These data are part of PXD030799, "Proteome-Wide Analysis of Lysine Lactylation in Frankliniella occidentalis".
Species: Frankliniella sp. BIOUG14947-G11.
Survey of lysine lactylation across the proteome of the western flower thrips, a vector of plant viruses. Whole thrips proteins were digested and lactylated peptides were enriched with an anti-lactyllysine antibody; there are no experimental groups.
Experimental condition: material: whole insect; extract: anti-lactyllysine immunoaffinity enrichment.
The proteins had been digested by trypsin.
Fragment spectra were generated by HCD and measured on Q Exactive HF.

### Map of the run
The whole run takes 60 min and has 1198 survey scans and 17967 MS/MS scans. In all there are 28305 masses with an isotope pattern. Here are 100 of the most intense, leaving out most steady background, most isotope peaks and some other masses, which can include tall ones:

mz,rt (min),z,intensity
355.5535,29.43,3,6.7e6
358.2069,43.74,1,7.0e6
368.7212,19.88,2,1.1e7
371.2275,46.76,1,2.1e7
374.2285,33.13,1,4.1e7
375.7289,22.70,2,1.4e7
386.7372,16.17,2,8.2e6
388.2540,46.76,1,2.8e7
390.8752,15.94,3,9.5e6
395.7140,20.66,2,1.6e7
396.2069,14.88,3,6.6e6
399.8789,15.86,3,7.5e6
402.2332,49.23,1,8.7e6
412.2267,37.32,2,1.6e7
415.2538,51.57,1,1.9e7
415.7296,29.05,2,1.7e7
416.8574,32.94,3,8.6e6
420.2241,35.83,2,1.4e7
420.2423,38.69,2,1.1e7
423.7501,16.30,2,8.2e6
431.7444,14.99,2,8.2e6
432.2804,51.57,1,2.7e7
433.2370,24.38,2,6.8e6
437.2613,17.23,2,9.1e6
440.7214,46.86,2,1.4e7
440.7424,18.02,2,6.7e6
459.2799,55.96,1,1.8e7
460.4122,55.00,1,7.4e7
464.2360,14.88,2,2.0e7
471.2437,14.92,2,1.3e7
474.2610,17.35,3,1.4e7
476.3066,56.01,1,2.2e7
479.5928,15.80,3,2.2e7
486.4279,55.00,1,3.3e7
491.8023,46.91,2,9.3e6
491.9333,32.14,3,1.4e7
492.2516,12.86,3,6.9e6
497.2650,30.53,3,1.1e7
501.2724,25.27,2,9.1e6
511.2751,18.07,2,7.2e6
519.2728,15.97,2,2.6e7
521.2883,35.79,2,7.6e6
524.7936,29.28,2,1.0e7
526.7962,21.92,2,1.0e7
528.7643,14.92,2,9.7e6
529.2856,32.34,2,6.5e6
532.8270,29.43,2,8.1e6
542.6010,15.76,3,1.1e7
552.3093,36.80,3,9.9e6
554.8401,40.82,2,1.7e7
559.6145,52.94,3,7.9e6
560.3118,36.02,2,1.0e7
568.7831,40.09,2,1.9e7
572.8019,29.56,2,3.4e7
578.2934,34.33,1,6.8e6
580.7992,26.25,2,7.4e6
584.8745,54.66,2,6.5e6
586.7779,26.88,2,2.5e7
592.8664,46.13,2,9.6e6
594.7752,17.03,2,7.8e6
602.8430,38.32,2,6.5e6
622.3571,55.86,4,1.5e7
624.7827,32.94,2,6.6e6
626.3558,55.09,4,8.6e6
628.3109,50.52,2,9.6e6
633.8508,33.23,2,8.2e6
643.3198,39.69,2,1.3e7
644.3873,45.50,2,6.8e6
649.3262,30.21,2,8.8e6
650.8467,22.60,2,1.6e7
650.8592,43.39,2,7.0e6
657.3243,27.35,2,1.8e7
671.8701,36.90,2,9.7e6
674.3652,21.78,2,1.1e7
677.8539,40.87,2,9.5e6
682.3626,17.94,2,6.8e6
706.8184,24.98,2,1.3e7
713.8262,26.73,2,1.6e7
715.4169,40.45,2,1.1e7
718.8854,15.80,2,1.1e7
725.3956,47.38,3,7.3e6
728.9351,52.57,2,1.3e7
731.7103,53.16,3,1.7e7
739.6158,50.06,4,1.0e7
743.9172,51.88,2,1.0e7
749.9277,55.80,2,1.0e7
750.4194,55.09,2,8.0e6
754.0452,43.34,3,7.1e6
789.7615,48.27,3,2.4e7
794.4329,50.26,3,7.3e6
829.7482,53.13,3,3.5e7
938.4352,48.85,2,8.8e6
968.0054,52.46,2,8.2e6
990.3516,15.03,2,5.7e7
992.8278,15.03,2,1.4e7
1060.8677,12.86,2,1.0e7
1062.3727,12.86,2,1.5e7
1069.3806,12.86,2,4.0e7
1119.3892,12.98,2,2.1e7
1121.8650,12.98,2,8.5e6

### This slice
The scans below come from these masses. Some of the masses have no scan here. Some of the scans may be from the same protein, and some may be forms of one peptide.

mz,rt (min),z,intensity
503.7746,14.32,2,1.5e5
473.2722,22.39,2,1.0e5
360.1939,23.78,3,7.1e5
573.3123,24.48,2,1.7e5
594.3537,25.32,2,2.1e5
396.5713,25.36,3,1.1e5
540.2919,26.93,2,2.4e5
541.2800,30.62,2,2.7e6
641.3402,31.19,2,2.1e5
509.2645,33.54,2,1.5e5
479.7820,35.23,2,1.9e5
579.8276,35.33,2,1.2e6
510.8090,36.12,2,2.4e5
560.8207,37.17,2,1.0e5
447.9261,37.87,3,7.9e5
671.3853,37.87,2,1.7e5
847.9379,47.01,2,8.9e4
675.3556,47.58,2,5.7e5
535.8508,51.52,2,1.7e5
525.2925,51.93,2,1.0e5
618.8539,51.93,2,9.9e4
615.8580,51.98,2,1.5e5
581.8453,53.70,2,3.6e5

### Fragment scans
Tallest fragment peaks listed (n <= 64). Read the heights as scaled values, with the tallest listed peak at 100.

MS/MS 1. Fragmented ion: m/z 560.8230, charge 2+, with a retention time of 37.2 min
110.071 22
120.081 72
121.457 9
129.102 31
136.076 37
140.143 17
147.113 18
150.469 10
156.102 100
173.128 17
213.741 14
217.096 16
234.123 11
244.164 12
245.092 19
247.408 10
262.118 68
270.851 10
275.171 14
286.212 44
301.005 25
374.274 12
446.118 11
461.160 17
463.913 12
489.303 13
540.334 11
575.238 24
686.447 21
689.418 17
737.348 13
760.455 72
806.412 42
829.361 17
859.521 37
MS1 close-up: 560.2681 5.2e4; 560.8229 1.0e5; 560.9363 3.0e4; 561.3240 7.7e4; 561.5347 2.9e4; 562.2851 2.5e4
Peaks accounted for: 147.113 y1; 275.171 y2; 489.303 y4; 689.418 y5; 760.455 y6; 859.521 y7; 262.118 b2; 129.102 y1-18; 245.092 b2-17; 234.123 a2; 120.081 imm F
Peptide call: FNVAK(+72.02)TLQK
Match confidence: 90%
From: Protein phosphatase PP2A regulatory subunit A (LOC113208898, A0A6J1SRG4, Frankliniella occidentalis)

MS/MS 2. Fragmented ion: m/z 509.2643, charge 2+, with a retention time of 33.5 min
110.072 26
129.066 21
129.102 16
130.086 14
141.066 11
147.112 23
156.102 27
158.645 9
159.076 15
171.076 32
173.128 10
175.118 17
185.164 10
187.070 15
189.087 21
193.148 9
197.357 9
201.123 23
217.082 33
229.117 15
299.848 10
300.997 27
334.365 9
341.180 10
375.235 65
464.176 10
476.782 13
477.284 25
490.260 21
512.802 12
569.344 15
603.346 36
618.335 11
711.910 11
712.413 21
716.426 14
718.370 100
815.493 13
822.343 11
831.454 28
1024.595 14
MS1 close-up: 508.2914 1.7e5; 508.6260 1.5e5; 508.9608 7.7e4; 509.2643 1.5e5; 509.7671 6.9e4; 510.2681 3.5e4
Peaks accounted for: 175.118 y1; 375.235 y2; 490.260 y3; 603.346 y4; 718.370 y5; 831.454 y6; 187.070 b2; 159.076 a2
Peptide call: ADIDLDK(+72.02)R
Match confidence: 90%
From: Small ribosomal subunit protein uS13 (LOC113214035, A0A6J1T628, Frankliniella occidentalis)

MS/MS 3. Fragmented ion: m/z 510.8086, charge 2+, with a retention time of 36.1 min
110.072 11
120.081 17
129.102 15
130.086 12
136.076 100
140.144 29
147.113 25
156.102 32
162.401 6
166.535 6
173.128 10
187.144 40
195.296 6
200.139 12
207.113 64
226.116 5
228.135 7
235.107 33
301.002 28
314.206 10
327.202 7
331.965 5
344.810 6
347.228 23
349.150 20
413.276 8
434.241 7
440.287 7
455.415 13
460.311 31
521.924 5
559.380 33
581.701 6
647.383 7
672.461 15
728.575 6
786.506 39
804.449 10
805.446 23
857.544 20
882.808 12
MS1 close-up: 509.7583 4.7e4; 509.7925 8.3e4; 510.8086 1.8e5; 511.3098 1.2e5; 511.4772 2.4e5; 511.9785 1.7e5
Peaks accounted for: 147.113 y1; 347.228 y2; 460.311 y3; 559.380 y4; 672.461 y5; 786.506 y6; 857.544 y7; 235.107 b2; 349.150 b3; 129.102 y1-18; 130.086 y1-17; 207.113 a2; 200.139 internal NI-28; 228.135 internal NI; 314.206 internal LK(+72.02); 327.202 internal NIV; 413.276 internal VLK(+72.02); 440.287 internal NIVL; 136.076 imm Y
Peptide call: YANIVLK(+72.02)K
Match confidence: 90%
From: Small ribosomal subunit protein uS13 (LOC113214035, A0A6J1T628, Frankliniella occidentalis)

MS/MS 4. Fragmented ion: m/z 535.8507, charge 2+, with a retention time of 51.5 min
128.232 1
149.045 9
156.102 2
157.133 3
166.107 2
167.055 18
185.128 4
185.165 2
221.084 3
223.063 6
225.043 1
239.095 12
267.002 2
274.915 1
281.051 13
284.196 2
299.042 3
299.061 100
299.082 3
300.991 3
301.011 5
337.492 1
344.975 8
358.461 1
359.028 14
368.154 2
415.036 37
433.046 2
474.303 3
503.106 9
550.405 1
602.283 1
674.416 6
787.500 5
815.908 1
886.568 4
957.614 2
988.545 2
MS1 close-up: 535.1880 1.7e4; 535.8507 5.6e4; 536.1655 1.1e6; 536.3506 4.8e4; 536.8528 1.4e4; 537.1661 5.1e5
Peaks accounted for: 474.303 y4; 674.416 y5; 787.500 y6; 886.568 y7; 957.614 y8; 185.128 b2; 284.196 b3; 157.133 a2
Peptide call: LAVIK(+72.02)LVSR
Match confidence: 40%
Could also be: another sequence or form, 60%
From: Coatomer subunit gamma (LOC113213414, A0A6J1T9B5, Frankliniella occidentalis), if the peptide is right

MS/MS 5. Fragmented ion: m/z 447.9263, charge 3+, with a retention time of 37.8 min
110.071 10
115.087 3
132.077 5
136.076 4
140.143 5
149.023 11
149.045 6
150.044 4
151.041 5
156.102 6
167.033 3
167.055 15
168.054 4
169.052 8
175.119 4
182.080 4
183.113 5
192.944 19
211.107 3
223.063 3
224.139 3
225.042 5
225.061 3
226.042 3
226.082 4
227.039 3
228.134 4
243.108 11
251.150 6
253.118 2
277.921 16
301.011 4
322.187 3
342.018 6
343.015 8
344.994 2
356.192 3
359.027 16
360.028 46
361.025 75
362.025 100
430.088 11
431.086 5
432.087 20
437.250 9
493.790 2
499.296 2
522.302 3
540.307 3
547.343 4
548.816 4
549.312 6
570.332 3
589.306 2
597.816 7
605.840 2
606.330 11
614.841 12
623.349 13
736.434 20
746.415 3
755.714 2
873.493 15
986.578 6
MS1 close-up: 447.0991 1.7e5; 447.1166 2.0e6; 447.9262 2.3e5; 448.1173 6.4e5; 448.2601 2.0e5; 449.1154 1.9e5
Peaks accounted for: 175.119 y1; 322.187 y2; 522.302 y3; 623.349 y4; 736.434 y5; 873.493 y6; 437.250 y6^2; 986.578 y7; 493.790 y7^2; 614.841 y9^2; 228.134 b2; 356.192 b3; 606.330 b5; 548.816 y8-18^2; 549.312 y8-17^2; 605.840 y9-18^2; 211.107 b2-17; 589.306 b5-17; 110.071 imm H
Peptide call: LNQLHLTK(+72.02)FR
Match confidence: 90%
From: Large ribosomal subunit protein eL14 (LOC113212243, A0A6J1T0R6, Frankliniella occidentalis)

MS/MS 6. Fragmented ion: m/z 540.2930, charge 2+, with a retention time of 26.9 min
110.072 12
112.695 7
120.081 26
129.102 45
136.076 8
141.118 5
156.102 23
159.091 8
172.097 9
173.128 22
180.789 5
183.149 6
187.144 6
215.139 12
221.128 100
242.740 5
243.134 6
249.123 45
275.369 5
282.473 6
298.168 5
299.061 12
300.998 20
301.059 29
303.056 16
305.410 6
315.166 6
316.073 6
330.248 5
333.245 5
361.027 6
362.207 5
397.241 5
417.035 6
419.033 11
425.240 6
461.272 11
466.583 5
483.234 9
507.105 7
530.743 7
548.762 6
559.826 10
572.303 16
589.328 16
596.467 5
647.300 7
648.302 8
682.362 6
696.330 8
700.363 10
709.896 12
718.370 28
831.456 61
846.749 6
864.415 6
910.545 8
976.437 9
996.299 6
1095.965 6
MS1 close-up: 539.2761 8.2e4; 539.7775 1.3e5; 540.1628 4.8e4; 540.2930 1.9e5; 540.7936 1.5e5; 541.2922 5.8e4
Peaks accounted for: 461.272 y3; 589.328 y4; 718.370 y5; 831.456 y6; 249.123 b2; 362.207 b3; 129.102 y1-18; 572.303 y4-17; 700.363 y5-18; 221.128 a2; 215.139 internal LE-28; 243.134 internal LE; 315.166 internal NK(+72.02); 120.081 imm F
Peptide call: TFLEQNK(+72.02)K
Match confidence: 85%
Could also be: another sequence or form, 15%
From: Phosphoserine aminotransferase (LOC113205340, A0A9C6X0L2, Frankliniella occidentalis)

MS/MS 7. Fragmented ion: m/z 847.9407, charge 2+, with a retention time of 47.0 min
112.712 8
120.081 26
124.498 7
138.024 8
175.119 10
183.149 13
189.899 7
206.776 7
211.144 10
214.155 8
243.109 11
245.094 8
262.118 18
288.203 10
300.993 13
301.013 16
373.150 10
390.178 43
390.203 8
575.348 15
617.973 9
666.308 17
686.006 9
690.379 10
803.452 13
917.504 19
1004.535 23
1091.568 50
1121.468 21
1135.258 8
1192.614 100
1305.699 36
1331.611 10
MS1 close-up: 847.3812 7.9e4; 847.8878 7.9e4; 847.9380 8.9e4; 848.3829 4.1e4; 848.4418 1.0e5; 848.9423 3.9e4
Peaks accounted for: 175.119 y1; 288.203 y2; 575.348 y4; 690.379 y5; 917.504 y7; 1004.535 y8; 1091.568 y9; 1192.614 y10; 1305.699 y11; 262.118 b2; 390.178 b3; 245.094 b2-17; 373.150 b3-17; 243.109 internal NQ; 120.081 imm F
Peptide call: FNQLTSSNLDSK(+72.02)LR
Match confidence: 90%
From: Small ribosomal subunit protein uS13 (LOC113214035, A0A6J1T628, Frankliniella occidentalis)

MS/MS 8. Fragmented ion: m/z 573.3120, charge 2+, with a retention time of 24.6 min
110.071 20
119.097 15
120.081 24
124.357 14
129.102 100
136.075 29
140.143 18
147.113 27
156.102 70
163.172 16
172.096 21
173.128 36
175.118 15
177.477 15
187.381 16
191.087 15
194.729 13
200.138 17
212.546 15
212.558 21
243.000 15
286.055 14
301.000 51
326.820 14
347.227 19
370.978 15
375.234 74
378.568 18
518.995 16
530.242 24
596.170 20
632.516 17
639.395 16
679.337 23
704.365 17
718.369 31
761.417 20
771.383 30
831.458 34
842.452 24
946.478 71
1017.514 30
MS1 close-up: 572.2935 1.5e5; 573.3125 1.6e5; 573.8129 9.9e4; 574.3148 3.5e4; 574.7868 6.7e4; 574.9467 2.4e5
Relative to scan 2, the neutral mass is about 128.10 Da heavier. Shared peaks include scan 2's y1, y2, y5 and y6.
Peaks accounted for: 175.118 y1; 375.234 y2; 718.369 y5; 831.458 y6; 946.478 y7; 1017.514 y8; 200.138 b2; 771.383 b7
Peptide call: KADIDLDK(+72.02)R
Match confidence: 90%
From: Small ribosomal subunit protein uS13 (LOC113214035, A0A6J1T628, Frankliniella occidentalis)

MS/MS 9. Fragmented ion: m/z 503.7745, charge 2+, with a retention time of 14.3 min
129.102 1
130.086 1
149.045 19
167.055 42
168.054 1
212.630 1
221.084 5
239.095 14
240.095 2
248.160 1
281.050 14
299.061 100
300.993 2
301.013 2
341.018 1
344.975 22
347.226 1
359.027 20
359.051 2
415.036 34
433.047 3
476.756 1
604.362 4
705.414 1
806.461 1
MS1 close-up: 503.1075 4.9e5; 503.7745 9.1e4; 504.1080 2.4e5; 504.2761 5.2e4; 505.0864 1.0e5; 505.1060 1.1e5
Peaks accounted for: 248.160 y2; 347.226 y3; 604.362 y5; 705.414 y6; 806.461 y7; 129.102 y1-18; 130.086 y1-17
Peptide call: EATTGK(+72.02)VTK
Match confidence: 40%
Could also be: another sequence or form, 60%
From: Elongation factor 1-alpha 2 (LOC113215592, A0A9C6XDZ3, Frankliniella occidentalis), if the peptide is right

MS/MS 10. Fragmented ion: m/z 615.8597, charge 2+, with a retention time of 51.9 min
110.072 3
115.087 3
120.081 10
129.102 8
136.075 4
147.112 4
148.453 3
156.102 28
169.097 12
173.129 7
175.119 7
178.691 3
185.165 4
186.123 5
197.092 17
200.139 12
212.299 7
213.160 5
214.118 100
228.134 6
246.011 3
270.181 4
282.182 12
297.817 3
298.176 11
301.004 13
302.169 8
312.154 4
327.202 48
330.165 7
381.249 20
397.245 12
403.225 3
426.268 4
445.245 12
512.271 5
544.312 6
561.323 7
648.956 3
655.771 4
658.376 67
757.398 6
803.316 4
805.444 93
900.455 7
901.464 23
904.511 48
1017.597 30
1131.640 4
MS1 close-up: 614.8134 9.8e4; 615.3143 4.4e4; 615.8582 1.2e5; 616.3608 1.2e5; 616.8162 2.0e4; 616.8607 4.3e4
Peaks accounted for: 147.112 y1; 561.323 y4; 658.376 y5; 805.444 y6; 403.225 y6^2; 904.511 y7; 1017.597 y8; 1131.640 y9; 214.118 b2; 327.202 b3; 426.268 b4; 129.102 y1-18; 197.092 b2-17; 186.123 a2; 185.165 internal LV-28; 200.139 internal NL-28; 213.160 internal LV; 228.134 internal NL; 270.181 internal PK(+72.02)-28; 298.176 internal PK(+72.02); 397.245 internal PK(+72.02)V; 445.245 internal FPK(+72.02); 512.271 internal PK(+72.02)VD; 544.312 internal VFPK(+72.02); 120.081 imm F
Peptide call: VNLVFPK(+72.02)VDK
Match confidence: 90%
From: Phosphoserine aminotransferase (LOC113205340, A0A9C6X0L2, Frankliniella occidentalis)

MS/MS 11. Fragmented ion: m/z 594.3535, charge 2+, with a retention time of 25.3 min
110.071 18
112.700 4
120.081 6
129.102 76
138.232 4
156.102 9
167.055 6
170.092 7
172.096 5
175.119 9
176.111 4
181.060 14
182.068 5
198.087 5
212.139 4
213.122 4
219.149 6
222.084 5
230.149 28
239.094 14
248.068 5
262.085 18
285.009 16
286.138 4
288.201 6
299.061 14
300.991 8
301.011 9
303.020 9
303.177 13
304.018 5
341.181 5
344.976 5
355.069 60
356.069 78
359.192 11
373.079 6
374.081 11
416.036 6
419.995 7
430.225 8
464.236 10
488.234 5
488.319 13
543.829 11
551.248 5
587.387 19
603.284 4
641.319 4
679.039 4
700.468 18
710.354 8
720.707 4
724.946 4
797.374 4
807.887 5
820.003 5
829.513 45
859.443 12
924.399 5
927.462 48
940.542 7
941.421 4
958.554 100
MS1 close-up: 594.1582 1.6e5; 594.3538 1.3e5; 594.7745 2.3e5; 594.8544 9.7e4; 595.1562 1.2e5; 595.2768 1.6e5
Peaks accounted for: 175.119 y1; 288.201 y2; 488.319 y3; 587.387 y4; 700.468 y5; 829.513 y6; 958.554 y7; 543.829 y8^2; 230.149 b2; 359.192 b3; 488.234 b4; 940.542 y7-18; 212.139 b2-18; 213.122 b2-17; 341.181 b3-18
Peptide call: TKEELVK(+72.02)IR
Match confidence: 90%
From: Large ribosomal subunit protein eL14 (LOC113212243, A0A6J1T0R6, Frankliniella occidentalis)

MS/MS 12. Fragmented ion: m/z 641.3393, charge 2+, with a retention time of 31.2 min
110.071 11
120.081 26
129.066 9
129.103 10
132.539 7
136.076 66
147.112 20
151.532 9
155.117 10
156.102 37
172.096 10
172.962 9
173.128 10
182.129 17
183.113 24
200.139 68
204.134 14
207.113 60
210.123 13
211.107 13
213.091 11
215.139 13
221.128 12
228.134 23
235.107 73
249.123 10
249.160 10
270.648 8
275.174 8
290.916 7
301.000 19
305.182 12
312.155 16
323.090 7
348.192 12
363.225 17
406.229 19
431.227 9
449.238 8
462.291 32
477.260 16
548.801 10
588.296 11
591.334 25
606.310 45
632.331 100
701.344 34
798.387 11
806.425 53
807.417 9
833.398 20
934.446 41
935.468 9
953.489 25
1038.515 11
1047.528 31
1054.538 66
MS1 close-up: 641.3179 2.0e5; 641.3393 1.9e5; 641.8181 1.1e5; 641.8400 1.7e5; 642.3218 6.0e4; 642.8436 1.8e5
Peaks accounted for: 147.112 y1; 204.134 y2; 305.182 y3; 406.229 y4; 606.310 y6; 806.425 y7; 953.489 y8; 1054.538 y9; 228.134 b2; 129.103 y1-18; 588.296 y6-18; 210.123 b2-18; 211.107 b2-17; 312.155 b3-17; 200.139 a2; 632.331 precursor-18^2; 221.128 internal TF-28; 249.123 internal TF; 348.192 internal FK(+72.02); 431.227 internal TFK(+72.02)-18; 449.238 internal TFK(+72.02); 120.081 imm F
Peptide call: QVTFK(+72.02)EATTGK
Match confidence: 90%
From: Elongation factor 1-alpha 2 (LOC113215592, A0A9C6XDZ3, Frankliniella occidentalis)

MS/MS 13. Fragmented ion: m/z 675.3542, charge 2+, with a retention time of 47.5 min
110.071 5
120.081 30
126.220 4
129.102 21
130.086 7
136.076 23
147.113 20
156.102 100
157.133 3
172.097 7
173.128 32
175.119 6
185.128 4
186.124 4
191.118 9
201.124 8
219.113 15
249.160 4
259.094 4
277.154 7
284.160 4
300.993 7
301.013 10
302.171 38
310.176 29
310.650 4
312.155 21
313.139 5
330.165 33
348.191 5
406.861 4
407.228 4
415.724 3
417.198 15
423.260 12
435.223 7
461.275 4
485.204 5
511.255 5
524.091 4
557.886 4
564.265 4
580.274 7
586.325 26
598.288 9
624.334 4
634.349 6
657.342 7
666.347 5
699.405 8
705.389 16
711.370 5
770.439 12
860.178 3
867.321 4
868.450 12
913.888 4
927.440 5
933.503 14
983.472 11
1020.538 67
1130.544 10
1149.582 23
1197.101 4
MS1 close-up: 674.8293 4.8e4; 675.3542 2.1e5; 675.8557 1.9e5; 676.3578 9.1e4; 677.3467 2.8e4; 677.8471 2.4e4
Peaks accounted for: 147.113 y1; 310.176 y2; 423.260 y3; 586.325 y4; 699.405 y5; 770.439 y6; 933.503 y7; 1020.538 y8; 1149.582 y9; 330.165 b2; 417.198 b3; 927.440 b7; 129.102 y1-18; 130.086 y1-17; 312.155 b2-18; 313.139 b2-17; 173.128 a1; 302.171 a2; 666.347 precursor-18^2; 157.133 internal AI-28; 185.128 internal AI; 249.160 internal IY-28; 277.154 internal IY; 348.191 internal YAI; 435.223 internal SYAI; 461.275 internal AIYI; 511.255 internal YAIY; 136.076 imm Y
Peptide call: K(+72.02)ESYAIYIYK
Match confidence: 90%
From: Histone H2B (KUF71_005896, A0AAE1I2H5, Frankliniella fusca)

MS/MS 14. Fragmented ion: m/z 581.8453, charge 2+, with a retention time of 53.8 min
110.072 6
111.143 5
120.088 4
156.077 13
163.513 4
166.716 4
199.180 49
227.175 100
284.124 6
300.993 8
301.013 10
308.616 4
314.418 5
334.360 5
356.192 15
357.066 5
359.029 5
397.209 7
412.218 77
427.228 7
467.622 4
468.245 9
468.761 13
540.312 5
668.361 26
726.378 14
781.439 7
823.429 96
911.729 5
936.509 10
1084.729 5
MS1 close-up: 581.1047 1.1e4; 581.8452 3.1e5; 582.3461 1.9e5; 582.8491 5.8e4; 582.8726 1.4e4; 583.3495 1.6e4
Peaks accounted for: 156.077 y1; 356.192 y2; 427.228 y3; 540.312 y4; 726.378 y6; 823.429 y7; 412.218 y7^2; 936.509 y8; 468.761 y8^2; 227.175 b2; 199.180 a2; 284.124 internal PGE; 397.209 internal LPGE; 468.245 internal PGELA; 668.361 internal PGELAK(+72.02); 110.072 imm H
Peptide call: LLLPGELAK(+72.02)H
Match confidence: 90%
From: Histone H2B (KUF71_005896, A0AAE1I2H5, Frankliniella fusca)

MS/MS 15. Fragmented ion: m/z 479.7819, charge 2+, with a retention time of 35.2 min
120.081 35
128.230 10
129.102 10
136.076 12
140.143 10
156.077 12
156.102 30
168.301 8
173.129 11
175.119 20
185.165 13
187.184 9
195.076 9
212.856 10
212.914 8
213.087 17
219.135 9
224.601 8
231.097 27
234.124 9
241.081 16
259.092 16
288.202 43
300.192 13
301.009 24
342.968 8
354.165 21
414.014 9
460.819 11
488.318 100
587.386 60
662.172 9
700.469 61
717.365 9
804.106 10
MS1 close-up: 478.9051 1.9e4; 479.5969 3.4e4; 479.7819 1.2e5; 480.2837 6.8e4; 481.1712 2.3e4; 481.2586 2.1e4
Against scan 11, the neutral mass is about 229.14 Da lighter. The peaks in common include scan 11's y1, y2, y3, y4 and y5. Shifted by that mass: that scan's b4 to 259.092 (b2 here).
Peaks accounted for: 175.119 y1; 288.202 y2; 488.318 y3; 587.386 y4; 700.469 y5; 259.092 b2; 241.081 b2-18; 354.165 b3-18; 231.097 a2; 300.192 internal VK(+72.02)
Peptide call: EELVK(+72.02)IR
Match confidence: 90%
From: Large ribosomal subunit protein eL14 (LOC113212243, A0A6J1T0R6, Frankliniella occidentalis)

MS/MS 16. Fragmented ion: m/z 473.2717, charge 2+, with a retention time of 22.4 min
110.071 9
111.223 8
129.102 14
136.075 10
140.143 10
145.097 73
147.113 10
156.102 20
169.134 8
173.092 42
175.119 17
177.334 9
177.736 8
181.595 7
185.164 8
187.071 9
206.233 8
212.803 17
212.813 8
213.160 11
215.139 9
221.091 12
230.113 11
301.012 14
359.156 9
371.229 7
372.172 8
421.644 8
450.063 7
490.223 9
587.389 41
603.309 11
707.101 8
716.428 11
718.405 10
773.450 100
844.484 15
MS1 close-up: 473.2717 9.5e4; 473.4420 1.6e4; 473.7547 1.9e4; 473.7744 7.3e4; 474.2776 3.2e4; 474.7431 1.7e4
Peaks accounted for: 175.119 y1; 587.389 y4; 716.428 y5; 773.450 y6; 844.484 y7; 173.092 b2; 230.113 b3; 359.156 b4; 145.097 a2; 185.164 internal LV-28; 187.071 internal GE; 213.160 internal LV
Peptide call: TAGELVK(+72.02)R
Match confidence: 90%
From: Coatomer subunit gamma (LOC113213414, A0A6J1T9B5, Frankliniella occidentalis)

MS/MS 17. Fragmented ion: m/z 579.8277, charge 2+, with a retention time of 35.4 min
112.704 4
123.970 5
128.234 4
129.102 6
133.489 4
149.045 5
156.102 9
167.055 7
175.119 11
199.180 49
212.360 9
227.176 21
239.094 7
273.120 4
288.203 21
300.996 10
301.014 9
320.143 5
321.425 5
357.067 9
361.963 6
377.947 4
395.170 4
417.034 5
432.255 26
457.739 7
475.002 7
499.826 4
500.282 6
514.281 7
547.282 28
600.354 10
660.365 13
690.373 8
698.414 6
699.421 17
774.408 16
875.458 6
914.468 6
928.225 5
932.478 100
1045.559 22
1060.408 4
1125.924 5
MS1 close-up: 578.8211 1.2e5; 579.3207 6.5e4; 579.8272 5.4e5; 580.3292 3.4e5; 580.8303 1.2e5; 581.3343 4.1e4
Peaks accounted for: 175.119 y1; 432.255 y3; 547.282 y4; 660.365 y5; 774.408 y6; 875.458 y7; 932.478 y8; 1045.559 y9; 227.176 b2; 914.468 y8-18; 457.739 y8-18^2; 514.281 y9-18^2; 199.180 a2; 273.120 internal GTN
Peptide call: ILGTNIDGK(+72.02)R
Match confidence: 90%
From: Small ribosomal subunit protein uS13 (LOC113214035, A0A6J1T628, Frankliniella occidentalis)

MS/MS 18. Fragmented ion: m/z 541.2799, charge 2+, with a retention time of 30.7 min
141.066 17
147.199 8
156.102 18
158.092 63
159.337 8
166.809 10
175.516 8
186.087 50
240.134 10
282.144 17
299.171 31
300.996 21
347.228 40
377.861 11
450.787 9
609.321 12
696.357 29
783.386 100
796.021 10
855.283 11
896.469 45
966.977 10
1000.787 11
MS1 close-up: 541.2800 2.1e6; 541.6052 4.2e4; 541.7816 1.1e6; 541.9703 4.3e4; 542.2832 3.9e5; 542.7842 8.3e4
Peaks accounted for: 347.228 y2; 609.321 y4; 696.357 y5; 783.386 y6; 896.469 y7; 186.087 b2; 299.171 b3; 282.144 b3-17; 158.092 a2
Peptide call: NAISSFDK(+72.02)K
Match confidence: 55%
Could also be: NAISSFDKK(+72.02), 30%
The site of the modification is ambiguous.
From: Myosin regulatory light chain 2-like (LOC127750571, A0A9C6X3L8, Frankliniella occidentalis)

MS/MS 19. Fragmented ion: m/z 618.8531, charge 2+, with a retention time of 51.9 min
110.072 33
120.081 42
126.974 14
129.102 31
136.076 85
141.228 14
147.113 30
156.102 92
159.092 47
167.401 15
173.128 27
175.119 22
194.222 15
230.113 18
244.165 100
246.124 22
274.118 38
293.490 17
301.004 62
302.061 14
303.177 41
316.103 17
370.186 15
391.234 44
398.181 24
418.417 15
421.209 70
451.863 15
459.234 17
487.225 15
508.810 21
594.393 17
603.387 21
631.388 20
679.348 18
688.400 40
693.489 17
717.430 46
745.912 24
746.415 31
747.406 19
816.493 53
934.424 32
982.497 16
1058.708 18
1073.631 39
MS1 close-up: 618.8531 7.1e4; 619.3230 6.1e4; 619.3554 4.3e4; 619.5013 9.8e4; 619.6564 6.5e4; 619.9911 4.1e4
Peaks accounted for: 147.113 y1; 244.165 y2; 391.234 y3; 603.387 y5; 717.430 y6; 816.493 y7; 508.810 y8^2; 1073.631 y9; 421.209 b3; 747.406 b6; 129.102 y1-18; 120.081 imm F; 136.076 imm Y
Peptide call: YGK(+72.02)VNLVFPK
Match confidence: 90%
From: Phosphoserine aminotransferase (LOC113205340, A0A9C6X0L2, Frankliniella occidentalis)

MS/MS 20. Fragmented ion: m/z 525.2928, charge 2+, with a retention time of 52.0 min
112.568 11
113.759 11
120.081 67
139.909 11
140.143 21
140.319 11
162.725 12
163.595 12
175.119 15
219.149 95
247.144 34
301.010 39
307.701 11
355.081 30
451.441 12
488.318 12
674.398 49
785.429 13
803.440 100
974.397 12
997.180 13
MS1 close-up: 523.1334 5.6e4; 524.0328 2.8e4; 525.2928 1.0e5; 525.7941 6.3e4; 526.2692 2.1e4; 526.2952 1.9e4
Peaks accounted for: 175.119 y1; 488.318 y3; 674.398 y4; 803.440 y5; 247.144 b2; 785.429 y5-18; 219.149 a2; 120.081 imm F
Peptide call: VFEWIK(+72.02)R
Match confidence: 90%
From: Phosphoserine aminotransferase (LOC113205340, A0A9C6X0L2, Frankliniella occidentalis)

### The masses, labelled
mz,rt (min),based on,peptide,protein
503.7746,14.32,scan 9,EATTGK(+72.02)VTK (only a guess),"Elongation factor 1-alpha 2 (A0A9C6XDZ3), if the peptide is right"
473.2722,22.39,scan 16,TAGELVK(+72.02)R,Coatomer subunit gamma (A0A6J1T9B5)
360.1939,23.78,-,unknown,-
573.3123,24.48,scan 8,KADIDLDK(+72.02)R,Small ribosomal subunit protein uS13 (A0A6J1T628)
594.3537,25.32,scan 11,TKEELVK(+72.02)IR,Large ribosomal subunit protein eL14 (A0A6J1T0R6)
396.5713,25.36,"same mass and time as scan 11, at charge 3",TKEELVK(+72.02)IR,Large ribosomal subunit protein eL14 (A0A6J1T0R6)
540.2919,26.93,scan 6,TFLEQNK(+72.02)K,Phosphoserine aminotransferase (A0A9C6X0L2)
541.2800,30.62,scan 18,NAISSFDK(+72.02)K (site uncertain),Myosin regulatory light chain 2-like (A0A9C6X3L8)
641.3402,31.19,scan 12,QVTFK(+72.02)EATTGK,Elongation factor 1-alpha 2 (A0A9C6XDZ3)
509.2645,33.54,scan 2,ADIDLDK(+72.02)R,Small ribosomal subunit protein uS13 (A0A6J1T628)
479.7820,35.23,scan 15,EELVK(+72.02)IR,Large ribosomal subunit protein eL14 (A0A6J1T0R6)
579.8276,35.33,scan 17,ILGTNIDGK(+72.02)R,Small ribosomal subunit protein uS13 (A0A6J1T628)
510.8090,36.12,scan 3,YANIVLK(+72.02)K,Small ribosomal subunit protein uS13 (A0A6J1T628)
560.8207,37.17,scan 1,FNVAK(+72.02)TLQK,Protein phosphatase PP2A regulatory subunit A (A0A6J1SRG4)
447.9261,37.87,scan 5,LNQLHLTK(+72.02)FR,Large ribosomal subunit protein eL14 (A0A6J1T0R6)
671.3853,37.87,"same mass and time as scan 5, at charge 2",LNQLHLTK(+72.02)FR,Large ribosomal subunit protein eL14 (A0A6J1T0R6)
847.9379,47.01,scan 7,FNQLTSSNLDSK(+72.02)LR,Small ribosomal subunit protein uS13 (A0A6J1T628)
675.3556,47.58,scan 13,K(+72.02)ESYAIYIYK,Histone H2B (A0AAE1I2H5)
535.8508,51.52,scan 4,LAVIK(+72.02)LVSR (only a guess),"Coatomer subunit gamma (A0A6J1T9B5), if the peptide is right"
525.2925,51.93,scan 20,VFEWIK(+72.02)R,Phosphoserine aminotransferase (A0A9C6X0L2)
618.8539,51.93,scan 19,YGK(+72.02)VNLVFPK,Phosphoserine aminotransferase (A0A9C6X0L2)
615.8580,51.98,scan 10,VNLVFPK(+72.02)VDK,Phosphoserine aminotransferase (A0A9C6X0L2)
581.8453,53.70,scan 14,LLLPGELAK(+72.02)H,Histone H2B (A0AAE1I2H5)

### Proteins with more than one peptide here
- Scans 2, 3, 7, 8 and 17: 5 peptides of Small ribosomal subunit protein uS13 (LOC113214035, A0A6J1T628, Frankliniella occidentalis). These scans cover residues 15-24, 40-55 and 95-108 of its 152 residues.
- Scans 5, 11 and 15: 3 peptides of Large ribosomal subunit protein eL14 (LOC113212243, A0A6J1T0R6, Frankliniella occidentalis). These scans cover residues 52-61 and 144-152 of its 169 residues.
- Scans 6, 10, 19 and 20: 4 peptides of Phosphoserine aminotransferase (LOC113205340, A0A9C6X0L2, Frankliniella occidentalis). These scans cover residues 115-127, 251-257 and 361-368 of its 368 residues.
- Scans 13 and 14: 2 peptides of Histone H2B (KUF71_005896, A0AAE1I2H5, Frankliniella fusca). These scans cover residues 32-41 and 98-107 of its 123 residues.